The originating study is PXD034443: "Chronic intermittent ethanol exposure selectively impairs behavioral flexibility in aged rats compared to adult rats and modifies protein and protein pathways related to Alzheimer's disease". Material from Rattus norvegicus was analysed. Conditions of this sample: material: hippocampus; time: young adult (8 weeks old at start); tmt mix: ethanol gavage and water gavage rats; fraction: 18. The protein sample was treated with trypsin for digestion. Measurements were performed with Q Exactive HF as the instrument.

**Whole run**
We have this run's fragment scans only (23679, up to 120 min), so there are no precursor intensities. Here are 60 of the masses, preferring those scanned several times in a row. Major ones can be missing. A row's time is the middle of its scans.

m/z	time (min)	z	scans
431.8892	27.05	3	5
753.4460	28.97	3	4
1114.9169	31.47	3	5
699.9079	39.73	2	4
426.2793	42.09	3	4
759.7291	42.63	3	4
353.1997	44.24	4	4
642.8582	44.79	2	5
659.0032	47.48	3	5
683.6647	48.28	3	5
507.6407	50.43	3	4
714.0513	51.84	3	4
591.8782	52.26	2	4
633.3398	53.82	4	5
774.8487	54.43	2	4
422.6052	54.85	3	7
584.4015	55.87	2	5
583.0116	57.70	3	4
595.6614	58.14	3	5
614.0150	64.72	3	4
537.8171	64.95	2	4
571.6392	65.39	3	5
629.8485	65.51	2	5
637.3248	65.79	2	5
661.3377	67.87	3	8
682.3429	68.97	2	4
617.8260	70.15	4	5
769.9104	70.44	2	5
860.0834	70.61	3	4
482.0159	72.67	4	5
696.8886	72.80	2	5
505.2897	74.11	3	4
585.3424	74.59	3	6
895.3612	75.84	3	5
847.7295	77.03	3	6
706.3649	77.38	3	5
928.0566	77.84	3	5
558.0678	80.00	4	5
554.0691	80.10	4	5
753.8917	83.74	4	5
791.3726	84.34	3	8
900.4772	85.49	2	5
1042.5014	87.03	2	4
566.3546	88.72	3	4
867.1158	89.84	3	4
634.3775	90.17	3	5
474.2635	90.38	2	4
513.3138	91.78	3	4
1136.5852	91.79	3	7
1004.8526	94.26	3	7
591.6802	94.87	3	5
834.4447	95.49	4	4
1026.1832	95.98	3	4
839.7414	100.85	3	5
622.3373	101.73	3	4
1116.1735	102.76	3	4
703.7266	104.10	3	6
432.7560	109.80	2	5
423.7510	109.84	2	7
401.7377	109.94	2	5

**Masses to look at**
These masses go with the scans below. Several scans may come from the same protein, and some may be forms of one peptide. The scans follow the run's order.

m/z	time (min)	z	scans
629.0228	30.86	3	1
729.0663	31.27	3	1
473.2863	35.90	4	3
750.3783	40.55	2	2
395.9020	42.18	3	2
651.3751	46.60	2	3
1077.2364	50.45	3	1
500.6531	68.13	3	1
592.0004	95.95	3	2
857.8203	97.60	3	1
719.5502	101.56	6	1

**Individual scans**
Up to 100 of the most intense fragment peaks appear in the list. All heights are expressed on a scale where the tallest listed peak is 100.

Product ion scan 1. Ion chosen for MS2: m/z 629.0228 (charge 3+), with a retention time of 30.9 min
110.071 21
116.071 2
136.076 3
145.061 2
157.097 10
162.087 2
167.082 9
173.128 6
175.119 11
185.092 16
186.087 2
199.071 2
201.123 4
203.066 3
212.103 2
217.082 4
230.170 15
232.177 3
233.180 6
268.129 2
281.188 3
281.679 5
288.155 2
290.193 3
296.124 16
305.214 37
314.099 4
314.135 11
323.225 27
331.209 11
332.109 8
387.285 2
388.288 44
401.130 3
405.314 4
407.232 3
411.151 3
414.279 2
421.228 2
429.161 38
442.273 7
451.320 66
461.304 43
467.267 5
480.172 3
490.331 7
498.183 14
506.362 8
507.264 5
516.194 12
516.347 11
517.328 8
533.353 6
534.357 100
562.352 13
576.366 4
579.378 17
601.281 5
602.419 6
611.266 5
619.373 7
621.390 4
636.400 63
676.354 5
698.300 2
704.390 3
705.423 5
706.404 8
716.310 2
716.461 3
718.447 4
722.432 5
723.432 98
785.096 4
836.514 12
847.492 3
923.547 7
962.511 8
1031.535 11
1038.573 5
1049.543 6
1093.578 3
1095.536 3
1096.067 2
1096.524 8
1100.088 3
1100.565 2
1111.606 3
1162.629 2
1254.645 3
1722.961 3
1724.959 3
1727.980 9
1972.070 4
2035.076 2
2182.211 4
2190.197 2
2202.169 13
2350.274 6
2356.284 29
Putative peptide: TK(+304.21)PSEDSLSGQK(+304.21)
Posterior probability: 0.99
From: FMR1 autosomal homolog 2 (Fxr2, A0A8J8YNR6)
Fragment annotation:
| m/z | ion |
|---|---|
| 451.320 | y1 |
| 579.378 | y2 |
| 290.193 | y2(2+) |
| 636.400 | y3 |
| 723.432 | y4 |
| 836.514 | y5 |
| 923.547 | y6 |
| 1038.573 | y7 |
| 1254.645 | y9 |
| 676.354 | y10(2+) |
| 534.357 | b2 |
| 718.447 | b4 |
| 847.492 | b5 |
| 962.511 | b6 |
| 1049.543 | b7 |
| 1162.629 | b8 |
| 562.352 | y2-NH3 |
| 281.679 | y2-NH3(2+) |
| 619.373 | y3-NH3 |
| 705.423 | y4-H2O |
| 706.404 | y4-NH3 |
| 516.347 | b2-H2O |
| 517.328 | b2-NH3 |
| 1031.535 | b7-H2O |
| 506.362 | a2 |
| 145.061 | internal SG |
| 157.097 | internal PS-CO |
| 167.082 | internal PS-H2O |
| 173.128 | internal SL-CO |
| 185.092 | internal PS |
| 186.087 | internal GQ |
| 199.071 | internal SE-H2O |
| 201.123 | internal SL |
| 203.066 | internal DS |
| 217.082 | internal SE |
| 288.155 | internal SLS |
| 296.124 | internal PSE-H2O |
| 314.099 | internal SED-H2O |
| 314.135 | internal PSE |
| 332.109 | internal SED |
| 429.161 | internal PSED |
| 516.194 | internal PSEDS |
| 305.214 | tag ion |

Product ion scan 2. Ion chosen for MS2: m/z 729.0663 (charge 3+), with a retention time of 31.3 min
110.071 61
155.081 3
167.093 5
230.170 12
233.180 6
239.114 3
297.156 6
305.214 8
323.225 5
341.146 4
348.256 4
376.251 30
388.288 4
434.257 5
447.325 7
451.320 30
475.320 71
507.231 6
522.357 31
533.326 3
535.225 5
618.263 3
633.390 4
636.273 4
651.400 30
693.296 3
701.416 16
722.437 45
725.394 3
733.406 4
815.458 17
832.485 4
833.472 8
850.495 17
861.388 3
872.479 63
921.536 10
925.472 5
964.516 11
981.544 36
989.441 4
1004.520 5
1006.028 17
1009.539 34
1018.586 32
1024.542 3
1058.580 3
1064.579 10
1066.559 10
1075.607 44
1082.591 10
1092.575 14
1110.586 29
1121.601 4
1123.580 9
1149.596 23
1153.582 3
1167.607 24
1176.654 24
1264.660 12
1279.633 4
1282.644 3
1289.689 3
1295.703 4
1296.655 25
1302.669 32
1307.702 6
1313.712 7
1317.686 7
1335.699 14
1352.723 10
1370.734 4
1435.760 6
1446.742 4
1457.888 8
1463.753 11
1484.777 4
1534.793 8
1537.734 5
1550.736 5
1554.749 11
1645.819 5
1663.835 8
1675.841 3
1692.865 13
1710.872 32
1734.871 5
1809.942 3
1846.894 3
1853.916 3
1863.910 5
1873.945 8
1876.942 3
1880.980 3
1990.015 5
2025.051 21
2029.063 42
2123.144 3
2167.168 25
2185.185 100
Putative peptide: (+304.21)-AVPENGHTGPAQAEAK(+304.21)
Posterior probability: 0.99
From: Potassium channel tetramerization domain containing 3 (Kctd3, D3ZNX0)
Fragment annotation:
| m/z | ion |
|---|---|
| 451.320 | y1 |
| 522.357 | y2 |
| 651.400 | y3 |
| 722.437 | y4 |
| 850.495 | y5 |
| 921.536 | y6 |
| 1018.586 | y7 |
| 1075.607 | y8 |
| 1176.654 | y9 |
| 1313.712 | y10 |
| 1370.734 | y11 |
| 1484.777 | y12 |
| 1710.872 | y14 |
| 1809.942 | y15 |
| 376.251 | b1 |
| 475.320 | b2 |
| 701.416 | b4 |
| 815.458 | b5 |
| 872.479 | b6 |
| 1009.539 | b7 |
| 1110.586 | b8 |
| 1167.607 | b9 |
| 1264.660 | b10 |
| 1335.699 | b11 |
| 1463.753 | b12 |
| 1534.793 | b13 |
| 1663.835 | b14 |
| 1734.871 | b15 |
| 633.390 | y3-H2O |
| 832.485 | y5-H2O |
| 833.472 | y5-NH3 |
| 1058.580 | y8-NH3 |
| 1295.703 | y10-H2O |
| 1352.723 | y11-H2O |
| 1692.865 | y14-H2O |
| 1092.575 | b8-H2O |
| 1149.596 | b9-H2O |
| 1317.686 | b11-H2O |
| 1446.742 | b12-NH3 |
| 1645.819 | b14-H2O |
| 348.256 | a1 |
| 447.325 | a2 |
| 981.544 | a7 |
| 1082.591 | a8 |
| 1307.702 | a11 |
| 1435.760 | a12 |
| 2185.185 | precursor |
| 155.081 | internal GP |
| 239.114 | internal HT |
| 297.156 | internal PAQ |
| 341.146 | internal PEN |
| 535.225 | internal PENGH |
| 636.273 | internal PENGHT |
| 110.071 | imm. H |
| 305.214 | tag ion |

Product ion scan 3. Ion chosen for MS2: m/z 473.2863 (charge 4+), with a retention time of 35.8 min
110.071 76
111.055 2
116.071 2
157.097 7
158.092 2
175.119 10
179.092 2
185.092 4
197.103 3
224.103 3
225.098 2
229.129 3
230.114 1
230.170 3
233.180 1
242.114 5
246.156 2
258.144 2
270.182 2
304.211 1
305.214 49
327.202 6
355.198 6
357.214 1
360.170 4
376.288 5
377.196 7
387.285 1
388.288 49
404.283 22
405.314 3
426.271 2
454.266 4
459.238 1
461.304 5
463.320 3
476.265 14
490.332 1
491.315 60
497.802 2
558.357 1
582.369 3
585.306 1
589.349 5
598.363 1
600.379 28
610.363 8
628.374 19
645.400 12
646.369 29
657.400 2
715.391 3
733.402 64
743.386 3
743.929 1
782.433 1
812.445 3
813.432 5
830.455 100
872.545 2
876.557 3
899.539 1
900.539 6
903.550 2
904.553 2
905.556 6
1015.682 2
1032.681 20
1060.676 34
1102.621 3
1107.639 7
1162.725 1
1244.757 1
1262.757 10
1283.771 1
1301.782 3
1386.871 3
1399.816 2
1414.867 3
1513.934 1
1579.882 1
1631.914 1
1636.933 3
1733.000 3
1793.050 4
Putative peptide: (+304.21)-VSHK(+304.21)PSGLVMAR
Posterior probability: 0.99
From: Dual specificity mitogen-activated protein kinase kinase 1 (Map2k1, Q01986)
Fragment annotation:
| m/z | ion |
|---|---|
| 175.119 | y1 |
| 246.156 | y2 |
| 377.196 | y3 |
| 476.265 | y4 |
| 589.349 | y5 |
| 646.369 | y6 |
| 733.402 | y7 |
| 830.455 | y8 |
| 1262.757 | y9 |
| 1399.816 | y10 |
| 743.929 | y11(2+) |
| 404.283 | b1 |
| 491.315 | b2 |
| 628.374 | b3 |
| 1060.676 | b4 |
| 1244.757 | b6 |
| 1301.782 | b7 |
| 1414.867 | b8 |
| 1513.934 | b9 |
| 158.092 | y1-NH3 |
| 229.129 | y2-NH3 |
| 360.170 | y3-NH3 |
| 459.238 | y4-NH3 |
| 715.391 | y7-H2O |
| 812.445 | y8-H2O |
| 813.432 | y8-NH3 |
| 610.363 | b3-H2O |
| 1283.771 | b7-H2O |
| 376.288 | a1 |
| 463.320 | a2 |
| 600.379 | a3 |
| 1032.681 | a4 |
| 1386.871 | a8 |
| 157.097 | internal PS-CO |
| 185.092 | internal PS |
| 197.103 | internal SH-CO |
| 224.103 | internal PSG-H2O |
| 225.098 | internal SH |
| 242.114 | internal PSG |
| 258.144 | internal SGL |
| 270.182 | internal GLV |
| 355.198 | internal PSGL |
| 357.214 | internal SGLV |
| 454.266 | internal PSGLV |
| 585.306 | internal PSGLVM |
| 657.400 | internal SHK(+304.21) |
| 110.071 | imm. H |
| 305.214 | tag ion |

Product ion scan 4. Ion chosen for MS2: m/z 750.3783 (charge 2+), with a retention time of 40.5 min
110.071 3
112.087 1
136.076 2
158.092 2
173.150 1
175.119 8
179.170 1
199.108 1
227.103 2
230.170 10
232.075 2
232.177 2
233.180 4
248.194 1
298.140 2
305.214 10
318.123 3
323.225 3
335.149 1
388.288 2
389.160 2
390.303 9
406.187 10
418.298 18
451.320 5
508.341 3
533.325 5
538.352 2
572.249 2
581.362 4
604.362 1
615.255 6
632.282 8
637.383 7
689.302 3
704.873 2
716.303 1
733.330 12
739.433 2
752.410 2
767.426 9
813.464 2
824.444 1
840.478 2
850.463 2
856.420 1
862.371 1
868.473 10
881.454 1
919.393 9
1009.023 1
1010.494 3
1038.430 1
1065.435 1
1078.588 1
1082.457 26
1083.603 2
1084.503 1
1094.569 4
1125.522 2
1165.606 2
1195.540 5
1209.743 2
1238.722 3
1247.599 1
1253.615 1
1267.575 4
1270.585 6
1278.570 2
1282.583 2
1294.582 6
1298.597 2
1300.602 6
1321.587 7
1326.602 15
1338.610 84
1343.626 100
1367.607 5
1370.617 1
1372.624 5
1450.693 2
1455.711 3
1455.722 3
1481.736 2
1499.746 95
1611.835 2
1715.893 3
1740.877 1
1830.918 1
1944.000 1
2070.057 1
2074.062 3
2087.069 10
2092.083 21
Putative peptide: (+304.21)-IYGETPEAC(+57.02)R
Posterior probability: 0.99
From: FMR1 autosomal homolog 2 (Fxr2, A0A8J8YNR6)
Fragment annotation:
| m/z | ion |
|---|---|
| 175.119 | y1 |
| 335.149 | y2 |
| 406.187 | y3 |
| 632.282 | y5 |
| 733.330 | y6 |
| 862.371 | y7 |
| 919.393 | y8 |
| 1082.457 | y9 |
| 418.298 | b1 |
| 581.362 | b2 |
| 767.426 | b4 |
| 868.473 | b5 |
| 1094.569 | b7 |
| 1165.606 | b8 |
| 158.092 | y1-NH3 |
| 318.123 | y2-NH3 |
| 389.160 | y3-NH3 |
| 615.255 | y5-NH3 |
| 716.303 | y6-NH3 |
| 1065.435 | y9-NH3 |
| 850.463 | b5-H2O |
| 390.303 | a1 |
| 739.433 | a4 |
| 840.478 | a5 |
| 1499.746 | precursor |
| 298.140 | internal PEA |
| 112.087 | imm. R-NH3 |
| 136.076 | imm. Y |
| 305.214 | tag ion |

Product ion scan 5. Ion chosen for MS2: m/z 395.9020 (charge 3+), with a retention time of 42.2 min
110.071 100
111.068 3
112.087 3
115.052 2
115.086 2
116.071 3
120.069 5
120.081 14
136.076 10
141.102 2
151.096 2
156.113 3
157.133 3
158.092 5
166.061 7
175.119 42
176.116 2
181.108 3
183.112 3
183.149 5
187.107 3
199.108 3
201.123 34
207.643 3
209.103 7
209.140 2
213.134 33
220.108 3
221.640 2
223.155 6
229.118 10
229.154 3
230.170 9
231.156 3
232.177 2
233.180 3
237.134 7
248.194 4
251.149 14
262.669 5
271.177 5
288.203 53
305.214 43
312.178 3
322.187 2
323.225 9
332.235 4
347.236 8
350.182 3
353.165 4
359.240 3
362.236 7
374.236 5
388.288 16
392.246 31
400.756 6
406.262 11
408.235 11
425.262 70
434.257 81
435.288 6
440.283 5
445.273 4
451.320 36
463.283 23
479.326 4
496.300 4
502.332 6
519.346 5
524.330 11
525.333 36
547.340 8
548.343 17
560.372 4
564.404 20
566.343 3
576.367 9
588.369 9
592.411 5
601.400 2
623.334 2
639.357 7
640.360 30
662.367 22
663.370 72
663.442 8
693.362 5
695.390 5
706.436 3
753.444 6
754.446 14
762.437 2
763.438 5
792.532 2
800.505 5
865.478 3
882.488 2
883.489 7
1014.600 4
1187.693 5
Putative peptide: (+304.21)-ELDVHLR
Posterior probability: 0.99
From: Membrane-associated guanylate kinase, WW and PDZ domain-containing protein 2 (Magi2, O88382)
Fragment annotation:
| m/z | ion |
|---|---|
| 175.119 | y1 |
| 288.203 | y2 |
| 425.262 | y3 |
| 213.134 | y3(2+) |
| 524.330 | y4 |
| 262.669 | y4(2+) |
| 639.357 | y5 |
| 434.257 | b1 |
| 547.340 | b2 |
| 662.367 | b3 |
| 158.092 | y1-NH3 |
| 271.177 | y2-NH3 |
| 408.235 | y3-NH3 |
| 406.262 | a1 |
| 519.346 | a2 |
| 201.123 | internal LD-CO |
| 209.140 | internal VH-CO |
| 223.155 | internal HL-CO |
| 229.118 | internal LD |
| 237.134 | internal VH |
| 251.149 | internal HL |
| 110.071 | imm. H |
| 112.087 | imm. R-NH3 |
| 305.214 | tag ion |

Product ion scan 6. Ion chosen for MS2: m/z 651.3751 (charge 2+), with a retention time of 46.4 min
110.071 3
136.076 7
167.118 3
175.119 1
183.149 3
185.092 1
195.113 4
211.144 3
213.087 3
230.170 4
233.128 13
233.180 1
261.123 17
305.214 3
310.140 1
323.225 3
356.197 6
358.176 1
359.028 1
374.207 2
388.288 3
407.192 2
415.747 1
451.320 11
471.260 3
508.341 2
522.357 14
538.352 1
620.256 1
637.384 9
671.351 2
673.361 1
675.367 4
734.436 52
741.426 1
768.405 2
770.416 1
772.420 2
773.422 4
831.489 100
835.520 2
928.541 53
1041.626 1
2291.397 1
Putative peptide: YPIPPPDAK(+304.21)
Posterior probability: 0.99
From: Dual specificity mitogen-activated protein kinase kinase 1 (Map2k1, Q01986) (or a close relative)
Fragment annotation:
| m/z | ion |
|---|---|
| 451.320 | y1 |
| 522.357 | y2 |
| 637.384 | y3 |
| 734.436 | y4 |
| 831.489 | y5 |
| 928.541 | y6 |
| 1041.626 | y7 |
| 261.123 | b2 |
| 374.207 | b3 |
| 471.260 | b4 |
| 356.197 | b3-H2O |
| 233.128 | a2 |
| 167.118 | internal PP-CO |
| 183.149 | internal PI-CO |
| 185.092 | internal PD-CO |
| 195.113 | internal PP |
| 211.144 | internal PI |
| 213.087 | internal PD |
| 310.140 | internal PPD |
| 407.192 | internal PPPD |
| 136.076 | imm. Y |
| 305.214 | tag ion |

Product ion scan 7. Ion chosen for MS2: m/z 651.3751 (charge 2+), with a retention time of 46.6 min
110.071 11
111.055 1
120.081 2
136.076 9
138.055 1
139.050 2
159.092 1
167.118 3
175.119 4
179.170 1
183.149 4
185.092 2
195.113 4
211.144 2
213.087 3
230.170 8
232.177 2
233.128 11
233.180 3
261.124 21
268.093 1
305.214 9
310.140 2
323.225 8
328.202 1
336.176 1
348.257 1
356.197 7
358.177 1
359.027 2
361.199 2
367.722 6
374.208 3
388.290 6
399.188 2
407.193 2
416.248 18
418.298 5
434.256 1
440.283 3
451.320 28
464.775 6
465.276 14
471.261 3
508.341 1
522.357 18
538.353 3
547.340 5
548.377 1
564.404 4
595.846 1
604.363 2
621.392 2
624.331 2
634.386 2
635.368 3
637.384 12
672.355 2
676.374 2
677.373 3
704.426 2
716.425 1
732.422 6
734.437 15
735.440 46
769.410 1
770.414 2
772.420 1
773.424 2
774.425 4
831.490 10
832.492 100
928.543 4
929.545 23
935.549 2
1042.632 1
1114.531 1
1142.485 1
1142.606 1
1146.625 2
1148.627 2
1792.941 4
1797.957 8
Same precursor as scan 6 and at about the same time. The peaks in common include that scan's b3, b4, y1, y2, y3, y4, y5 and y6.
Putative peptide: YPIPPPDAK(+304.21)
Posterior probability: 0.99
From: Dual specificity mitogen-activated protein kinase kinase 1 (Map2k1, Q01986) (or a close relative)
Fragment annotation:
| m/z | ion |
|---|---|
| 451.320 | y1 |
| 522.357 | y2 |
| 637.384 | y3 |
| 734.437 | y4 |
| 367.722 | y4(2+) |
| 831.490 | y5 |
| 416.248 | y5(2+) |
| 928.543 | y6 |
| 464.775 | y6(2+) |
| 261.124 | b2 |
| 374.208 | b3 |
| 471.261 | b4 |
| 716.425 | y4-H2O |
| 356.197 | b3-H2O |
| 233.128 | a2 |
| 310.140 | internal PPD |
| 407.193 | internal PPPD |
| 136.076 | imm. Y |
| 305.214 | tag ion |

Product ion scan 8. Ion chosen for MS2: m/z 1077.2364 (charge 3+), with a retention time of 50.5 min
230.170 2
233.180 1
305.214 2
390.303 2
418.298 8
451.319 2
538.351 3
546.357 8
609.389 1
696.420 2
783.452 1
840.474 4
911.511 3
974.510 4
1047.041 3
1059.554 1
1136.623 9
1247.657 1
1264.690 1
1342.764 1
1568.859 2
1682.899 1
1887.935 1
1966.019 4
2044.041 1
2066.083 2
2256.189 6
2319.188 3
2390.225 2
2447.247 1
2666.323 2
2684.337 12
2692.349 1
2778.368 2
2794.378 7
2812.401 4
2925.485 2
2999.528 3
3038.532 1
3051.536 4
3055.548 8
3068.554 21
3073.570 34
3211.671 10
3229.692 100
Putative peptide: (+304.21)-IQPSEDIVRPENGPEQPQAGSSASK(+304.21)
Posterior probability: 0.99
From: Sodium- and chloride-dependent GABA transporter 1 (Slc6a1, P23978)
Fragment annotation:
| m/z | ion |
|---|---|
| 451.319 | y1 |
| 538.351 | y2 |
| 609.389 | y3 |
| 696.420 | y4 |
| 783.452 | y5 |
| 840.474 | y6 |
| 911.511 | y7 |
| 1136.623 | y9 |
| 1264.690 | y10 |
| 1887.935 | y16 |
| 2044.041 | y17 |
| 2256.189 | y19 |
| 2684.337 | y23 |
| 2812.401 | y24 |
| 418.298 | b1 |
| 546.357 | b2 |
| 974.510 | b6 |
| 1342.764 | b9 |
| 1568.859 | b11 |
| 1682.899 | b12 |
| 1966.019 | b15 |
| 2319.188 | b18 |
| 2390.225 | b19 |
| 2447.247 | b20 |
| 2692.349 | b23 |
| 1247.657 | y10-NH3 |
| 2666.323 | y23-H2O |
| 2794.378 | y24-H2O |
| 390.303 | a1 |
| 3229.692 | precursor |
| 305.214 | tag ion |

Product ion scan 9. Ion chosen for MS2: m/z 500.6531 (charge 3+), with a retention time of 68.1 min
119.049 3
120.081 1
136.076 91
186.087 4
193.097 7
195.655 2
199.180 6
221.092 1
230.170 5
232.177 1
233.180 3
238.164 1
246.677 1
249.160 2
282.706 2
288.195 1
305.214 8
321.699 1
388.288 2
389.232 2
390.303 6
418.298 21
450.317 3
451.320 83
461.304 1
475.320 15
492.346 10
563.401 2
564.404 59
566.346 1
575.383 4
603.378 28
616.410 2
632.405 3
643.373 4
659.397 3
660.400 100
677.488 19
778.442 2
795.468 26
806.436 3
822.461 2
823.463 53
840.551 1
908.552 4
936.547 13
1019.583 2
Putative peptide: (+304.21)-IGQGYLIK(+304.21)
Posterior probability: 0.99
From: Large ribosomal subunit protein uL3 (Rpl3, P21531)
Fragment annotation:
| m/z | ion |
|---|---|
| 451.320 | y1 |
| 564.404 | y2 |
| 282.706 | y2(2+) |
| 677.488 | y3 |
| 840.551 | y4 |
| 418.298 | b1 |
| 475.320 | b2 |
| 603.378 | b3 |
| 660.400 | b4 |
| 823.463 | b5 |
| 936.547 | b6 |
| 643.373 | b4-NH3 |
| 806.436 | b5-NH3 |
| 390.303 | a1 |
| 575.383 | a3 |
| 632.405 | a4 |
| 795.468 | a5 |
| 908.552 | a6 |
| 186.087 | internal GQ |
| 193.097 | internal GY-CO |
| 221.092 | internal GY |
| 136.076 | imm. Y |
| 305.214 | tag ion |

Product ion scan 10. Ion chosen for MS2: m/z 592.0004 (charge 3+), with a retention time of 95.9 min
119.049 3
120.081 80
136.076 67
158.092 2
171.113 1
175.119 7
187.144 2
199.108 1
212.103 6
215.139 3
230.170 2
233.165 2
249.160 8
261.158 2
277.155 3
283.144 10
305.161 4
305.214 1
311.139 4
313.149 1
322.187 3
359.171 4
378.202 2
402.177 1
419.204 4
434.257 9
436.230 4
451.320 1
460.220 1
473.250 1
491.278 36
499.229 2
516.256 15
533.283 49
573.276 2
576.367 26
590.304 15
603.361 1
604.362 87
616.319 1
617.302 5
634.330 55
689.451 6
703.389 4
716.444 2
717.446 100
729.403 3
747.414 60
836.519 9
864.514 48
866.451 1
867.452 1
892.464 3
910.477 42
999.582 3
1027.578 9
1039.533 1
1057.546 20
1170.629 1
Putative peptide: (+304.21)-EGILFYITPNFR
Posterior probability: 0.99
From: Sodium- and chloride-dependent GABA transporter 1 (Slc6a1, P23978)
Fragment annotation:
| m/z | ion |
|---|---|
| 175.119 | y1 |
| 322.187 | y2 |
| 436.230 | y3 |
| 533.283 | y4 |
| 634.330 | y5 |
| 747.414 | y6 |
| 910.477 | y7 |
| 1057.546 | y8 |
| 1170.629 | y9 |
| 434.257 | b1 |
| 491.278 | b2 |
| 604.362 | b3 |
| 717.446 | b4 |
| 864.514 | b5 |
| 1027.578 | b6 |
| 158.092 | y1-NH3 |
| 305.161 | y2-NH3 |
| 419.204 | y3-NH3 |
| 516.256 | y4-NH3 |
| 616.319 | y5-H2O |
| 617.302 | y5-NH3 |
| 729.403 | y6-H2O |
| 892.464 | y7-H2O |
| 1039.533 | y8-H2O |
| 576.367 | a3 |
| 689.451 | a4 |
| 836.519 | a5 |
| 999.582 | a6 |
| 171.113 | internal GI |
| 187.144 | internal IT-CO |
| 199.108 | internal TP |
| 212.103 | internal PN |
| 215.139 | internal IT |
| 233.165 | internal LF-CO |
| 249.160 | internal YI-CO |
| 261.158 | internal LF |
| 277.155 | internal YI |
| 283.144 | internal FY-CO |
| 311.139 | internal FY |
| 313.149 | internal TPN |
| 359.171 | internal PNF |
| 378.202 | internal YIT |
| 460.220 | internal TPNF |
| 120.081 | imm. F |
| 136.076 | imm. Y |
| 305.214 | tag ion |

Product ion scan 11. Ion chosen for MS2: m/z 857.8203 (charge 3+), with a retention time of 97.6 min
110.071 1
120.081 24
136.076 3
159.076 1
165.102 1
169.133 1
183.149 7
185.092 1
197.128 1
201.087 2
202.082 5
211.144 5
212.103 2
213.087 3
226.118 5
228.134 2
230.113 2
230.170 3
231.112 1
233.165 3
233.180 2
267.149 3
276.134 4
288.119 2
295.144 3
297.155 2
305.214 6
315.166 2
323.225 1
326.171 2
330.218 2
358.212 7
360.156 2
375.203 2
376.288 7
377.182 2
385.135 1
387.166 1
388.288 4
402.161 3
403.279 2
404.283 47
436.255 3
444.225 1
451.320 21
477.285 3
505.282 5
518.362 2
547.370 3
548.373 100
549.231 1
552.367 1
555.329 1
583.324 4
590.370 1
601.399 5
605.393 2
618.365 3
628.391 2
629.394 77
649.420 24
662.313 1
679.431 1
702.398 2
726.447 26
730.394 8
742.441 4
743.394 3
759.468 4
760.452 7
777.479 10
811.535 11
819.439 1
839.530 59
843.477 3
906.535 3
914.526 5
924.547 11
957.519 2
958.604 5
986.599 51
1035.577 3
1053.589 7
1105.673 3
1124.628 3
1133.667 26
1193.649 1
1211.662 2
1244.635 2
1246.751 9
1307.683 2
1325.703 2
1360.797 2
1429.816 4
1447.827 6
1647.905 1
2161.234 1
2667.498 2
Putative peptide: (+304.21)-VPQPLFFINSAEFQTPK(+304.21)
Posterior probability: 0.99
From: Platelet-activating factor acetylhydrolase (Pla2g7, A0A8I6GE94)
Fragment annotation:
| m/z | ion |
|---|---|
| 451.320 | y1 |
| 548.373 | y2 |
| 649.420 | y3 |
| 777.479 | y4 |
| 924.547 | y5 |
| 1053.589 | y6 |
| 1124.628 | y7 |
| 1211.662 | y8 |
| 1325.703 | y9 |
| 404.283 | b1 |
| 629.394 | b3 |
| 726.447 | b4 |
| 839.530 | b5 |
| 986.599 | b6 |
| 1133.667 | b7 |
| 1246.751 | b8 |
| 1360.797 | b9 |
| 1447.827 | b10 |
| 1647.905 | b12 |
| 759.468 | y4-H2O |
| 760.452 | y4-NH3 |
| 906.535 | y5-H2O |
| 1035.577 | y6-H2O |
| 1193.649 | y8-H2O |
| 1307.683 | y9-H2O |
| 1429.816 | b10-H2O |
| 376.288 | a1 |
| 601.399 | a3 |
| 811.535 | a5 |
| 958.604 | a6 |
| 1105.673 | a7 |
| 159.076 | internal SA |
| 183.149 | internal PL-CO |
| 201.087 | internal AE |
| 202.082 | internal NS |
| 211.144 | internal PL |
| 212.103 | internal QT-H2O |
| 226.118 | internal PQ |
| 228.134 | internal IN |
| 230.113 | internal QT |
| 267.149 | internal FF-CO |
| 276.134 | internal FQ |
| 288.119 | internal SAE |
| 295.144 | internal FF |
| 297.155 | internal INS-H2O |
| 315.166 | internal INS |
| 358.212 | internal PLF |
| 375.203 | internal FIN |
| 377.182 | internal FQT |
| 402.161 | internal NSAE |
| 436.255 | internal PQPL |
| 505.282 | internal PLFF |
| 583.324 | internal PQPLF |
| 618.365 | internal PLFFI |
| 730.394 | internal PQPLFF |
| 120.081 | imm. F |
| 305.214 | tag ion |

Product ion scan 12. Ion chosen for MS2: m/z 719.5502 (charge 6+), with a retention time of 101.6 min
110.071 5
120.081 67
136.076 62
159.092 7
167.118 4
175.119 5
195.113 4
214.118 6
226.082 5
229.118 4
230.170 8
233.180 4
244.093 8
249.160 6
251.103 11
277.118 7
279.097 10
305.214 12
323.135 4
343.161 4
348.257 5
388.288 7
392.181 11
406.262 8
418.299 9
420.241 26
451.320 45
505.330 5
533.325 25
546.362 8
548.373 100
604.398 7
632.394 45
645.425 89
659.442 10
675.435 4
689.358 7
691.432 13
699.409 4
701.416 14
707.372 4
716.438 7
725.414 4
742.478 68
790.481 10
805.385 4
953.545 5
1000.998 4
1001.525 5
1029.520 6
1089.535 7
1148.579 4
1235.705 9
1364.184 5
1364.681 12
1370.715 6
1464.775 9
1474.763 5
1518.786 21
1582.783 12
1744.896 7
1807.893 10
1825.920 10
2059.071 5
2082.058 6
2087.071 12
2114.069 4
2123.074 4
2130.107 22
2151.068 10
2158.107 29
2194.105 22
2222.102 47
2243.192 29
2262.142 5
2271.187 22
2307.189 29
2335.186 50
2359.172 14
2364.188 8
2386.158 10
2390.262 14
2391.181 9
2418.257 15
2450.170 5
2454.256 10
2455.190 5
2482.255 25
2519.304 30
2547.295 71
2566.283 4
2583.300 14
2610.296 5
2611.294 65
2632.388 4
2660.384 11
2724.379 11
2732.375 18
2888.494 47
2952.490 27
Putative peptide: (+304.21)-TPGRPLSSYGM(+15.99)DSRPPMAIFELLDYIVNEPPPK(+304.21)
Posterior probability: 0.99
From: Dual specificity mitogen-activated protein kinase kinase 1 (Map2k1, Q01986)
Fragment annotation:
| m/z | ion |
|---|---|
| 451.320 | y1 |
| 548.373 | y2 |
| 645.425 | y3 |
| 742.478 | y4 |
| 406.262 | b1 |
| 716.438 | b4 |
| 1582.783 | b12 |
| 1825.920 | b14 |
| 2151.068 | b17 |
| 2222.102 | b18 |
| 2335.186 | b19 |
| 2482.255 | b20 |
| 2611.294 | b21 |
| 2724.379 | b22 |
| 2952.490 | b24 |
| 699.409 | b4-NH3 |
| 1518.786 | b12-CH4SO |
| 1807.893 | b14-H2O |
| 2087.071 | b17-CH4SO |
| 2158.107 | b18-CH4SO |
| 2271.187 | b19-CH4SO |
| 2418.257 | b20-CH4SO |
| 2547.295 | b21-CH4SO |
| 2660.384 | b22-CH4SO |
| 2888.494 | b24-CH4SO |
| 2123.074 | a17 |
| 2194.105 | a18 |
| 2307.189 | a19 |
| 2454.256 | a20 |
| 2583.300 | a21 |
| 167.118 | internal PP-CO |
| 195.113 | internal PP |
| 214.118 | internal VN |
| 226.082 | internal NE-H2O |
| 229.118 | internal LD |
| 244.093 | internal NE |
| 251.103 | internal SY |
| 277.118 | internal FE |
| 279.097 | internal DY |
| 343.161 | internal VNE |
| 392.181 | internal LDY |
| 120.081 | imm. F |
| 136.076 | imm. Y |
| 305.214 | tag ion |

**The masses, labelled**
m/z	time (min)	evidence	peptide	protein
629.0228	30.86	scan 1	TK(+304.21)PSEDSLSGQK(+304.21)	Fxr2
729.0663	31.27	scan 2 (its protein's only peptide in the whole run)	(+304.21)-AVPENGHTGPAQAEAK(+304.21)	Kctd3 (rests on one peptide)
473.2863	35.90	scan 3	(+304.21)-VSHK(+304.21)PSGLVMAR	Map2k1
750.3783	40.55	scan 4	(+304.21)-IYGETPEAC(+57.02)R	Fxr2
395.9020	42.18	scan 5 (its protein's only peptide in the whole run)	(+304.21)-ELDVHLR	Magi2 (rests on one peptide)
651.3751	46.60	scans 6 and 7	YPIPPPDAK(+304.21)	Map2k1 (or a close relative)
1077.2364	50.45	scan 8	(+304.21)-IQPSEDIVRPENGPEQPQAGSSASK(+304.21)	Slc6a1
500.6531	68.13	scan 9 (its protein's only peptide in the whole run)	(+304.21)-IGQGYLIK(+304.21)	Rpl3 (rests on one peptide)
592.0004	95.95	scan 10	(+304.21)-EGILFYITPNFR	Slc6a1
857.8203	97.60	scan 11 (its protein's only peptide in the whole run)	(+304.21)-VPQPLFFINSAEFQTPK(+304.21)	Pla2g7 (rests on one peptide)
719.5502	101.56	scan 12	(+304.21)-TPGRPLSSYGM(+15.99)DSRPPMAIFELLDYIVNEPPPK(+304.21)	Map2k1

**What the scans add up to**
- Scans 1 and 4: 2 peptides of FMR1 autosomal homolog 2 (Fxr2, A0A8J8YNR6). These scans cover residues 348-357 and 707-718 of its 749 residues.
- Scans 3, 6, 7 and 12: 3 peptides of Dual specificity mitogen-activated protein kinase kinase 1 (Map2k1, Q01986). These scans cover residues 85-96, 261-269 and 292-324 of its 393 residues. 1 of the peptides could also come from a close relative.
- Scans 8 and 10: 2 peptides of Sodium- and chloride-dependent GABA transporter 1 (Slc6a1, P23978). These scans cover residues 266-277 and 571-595 of its 599 residues.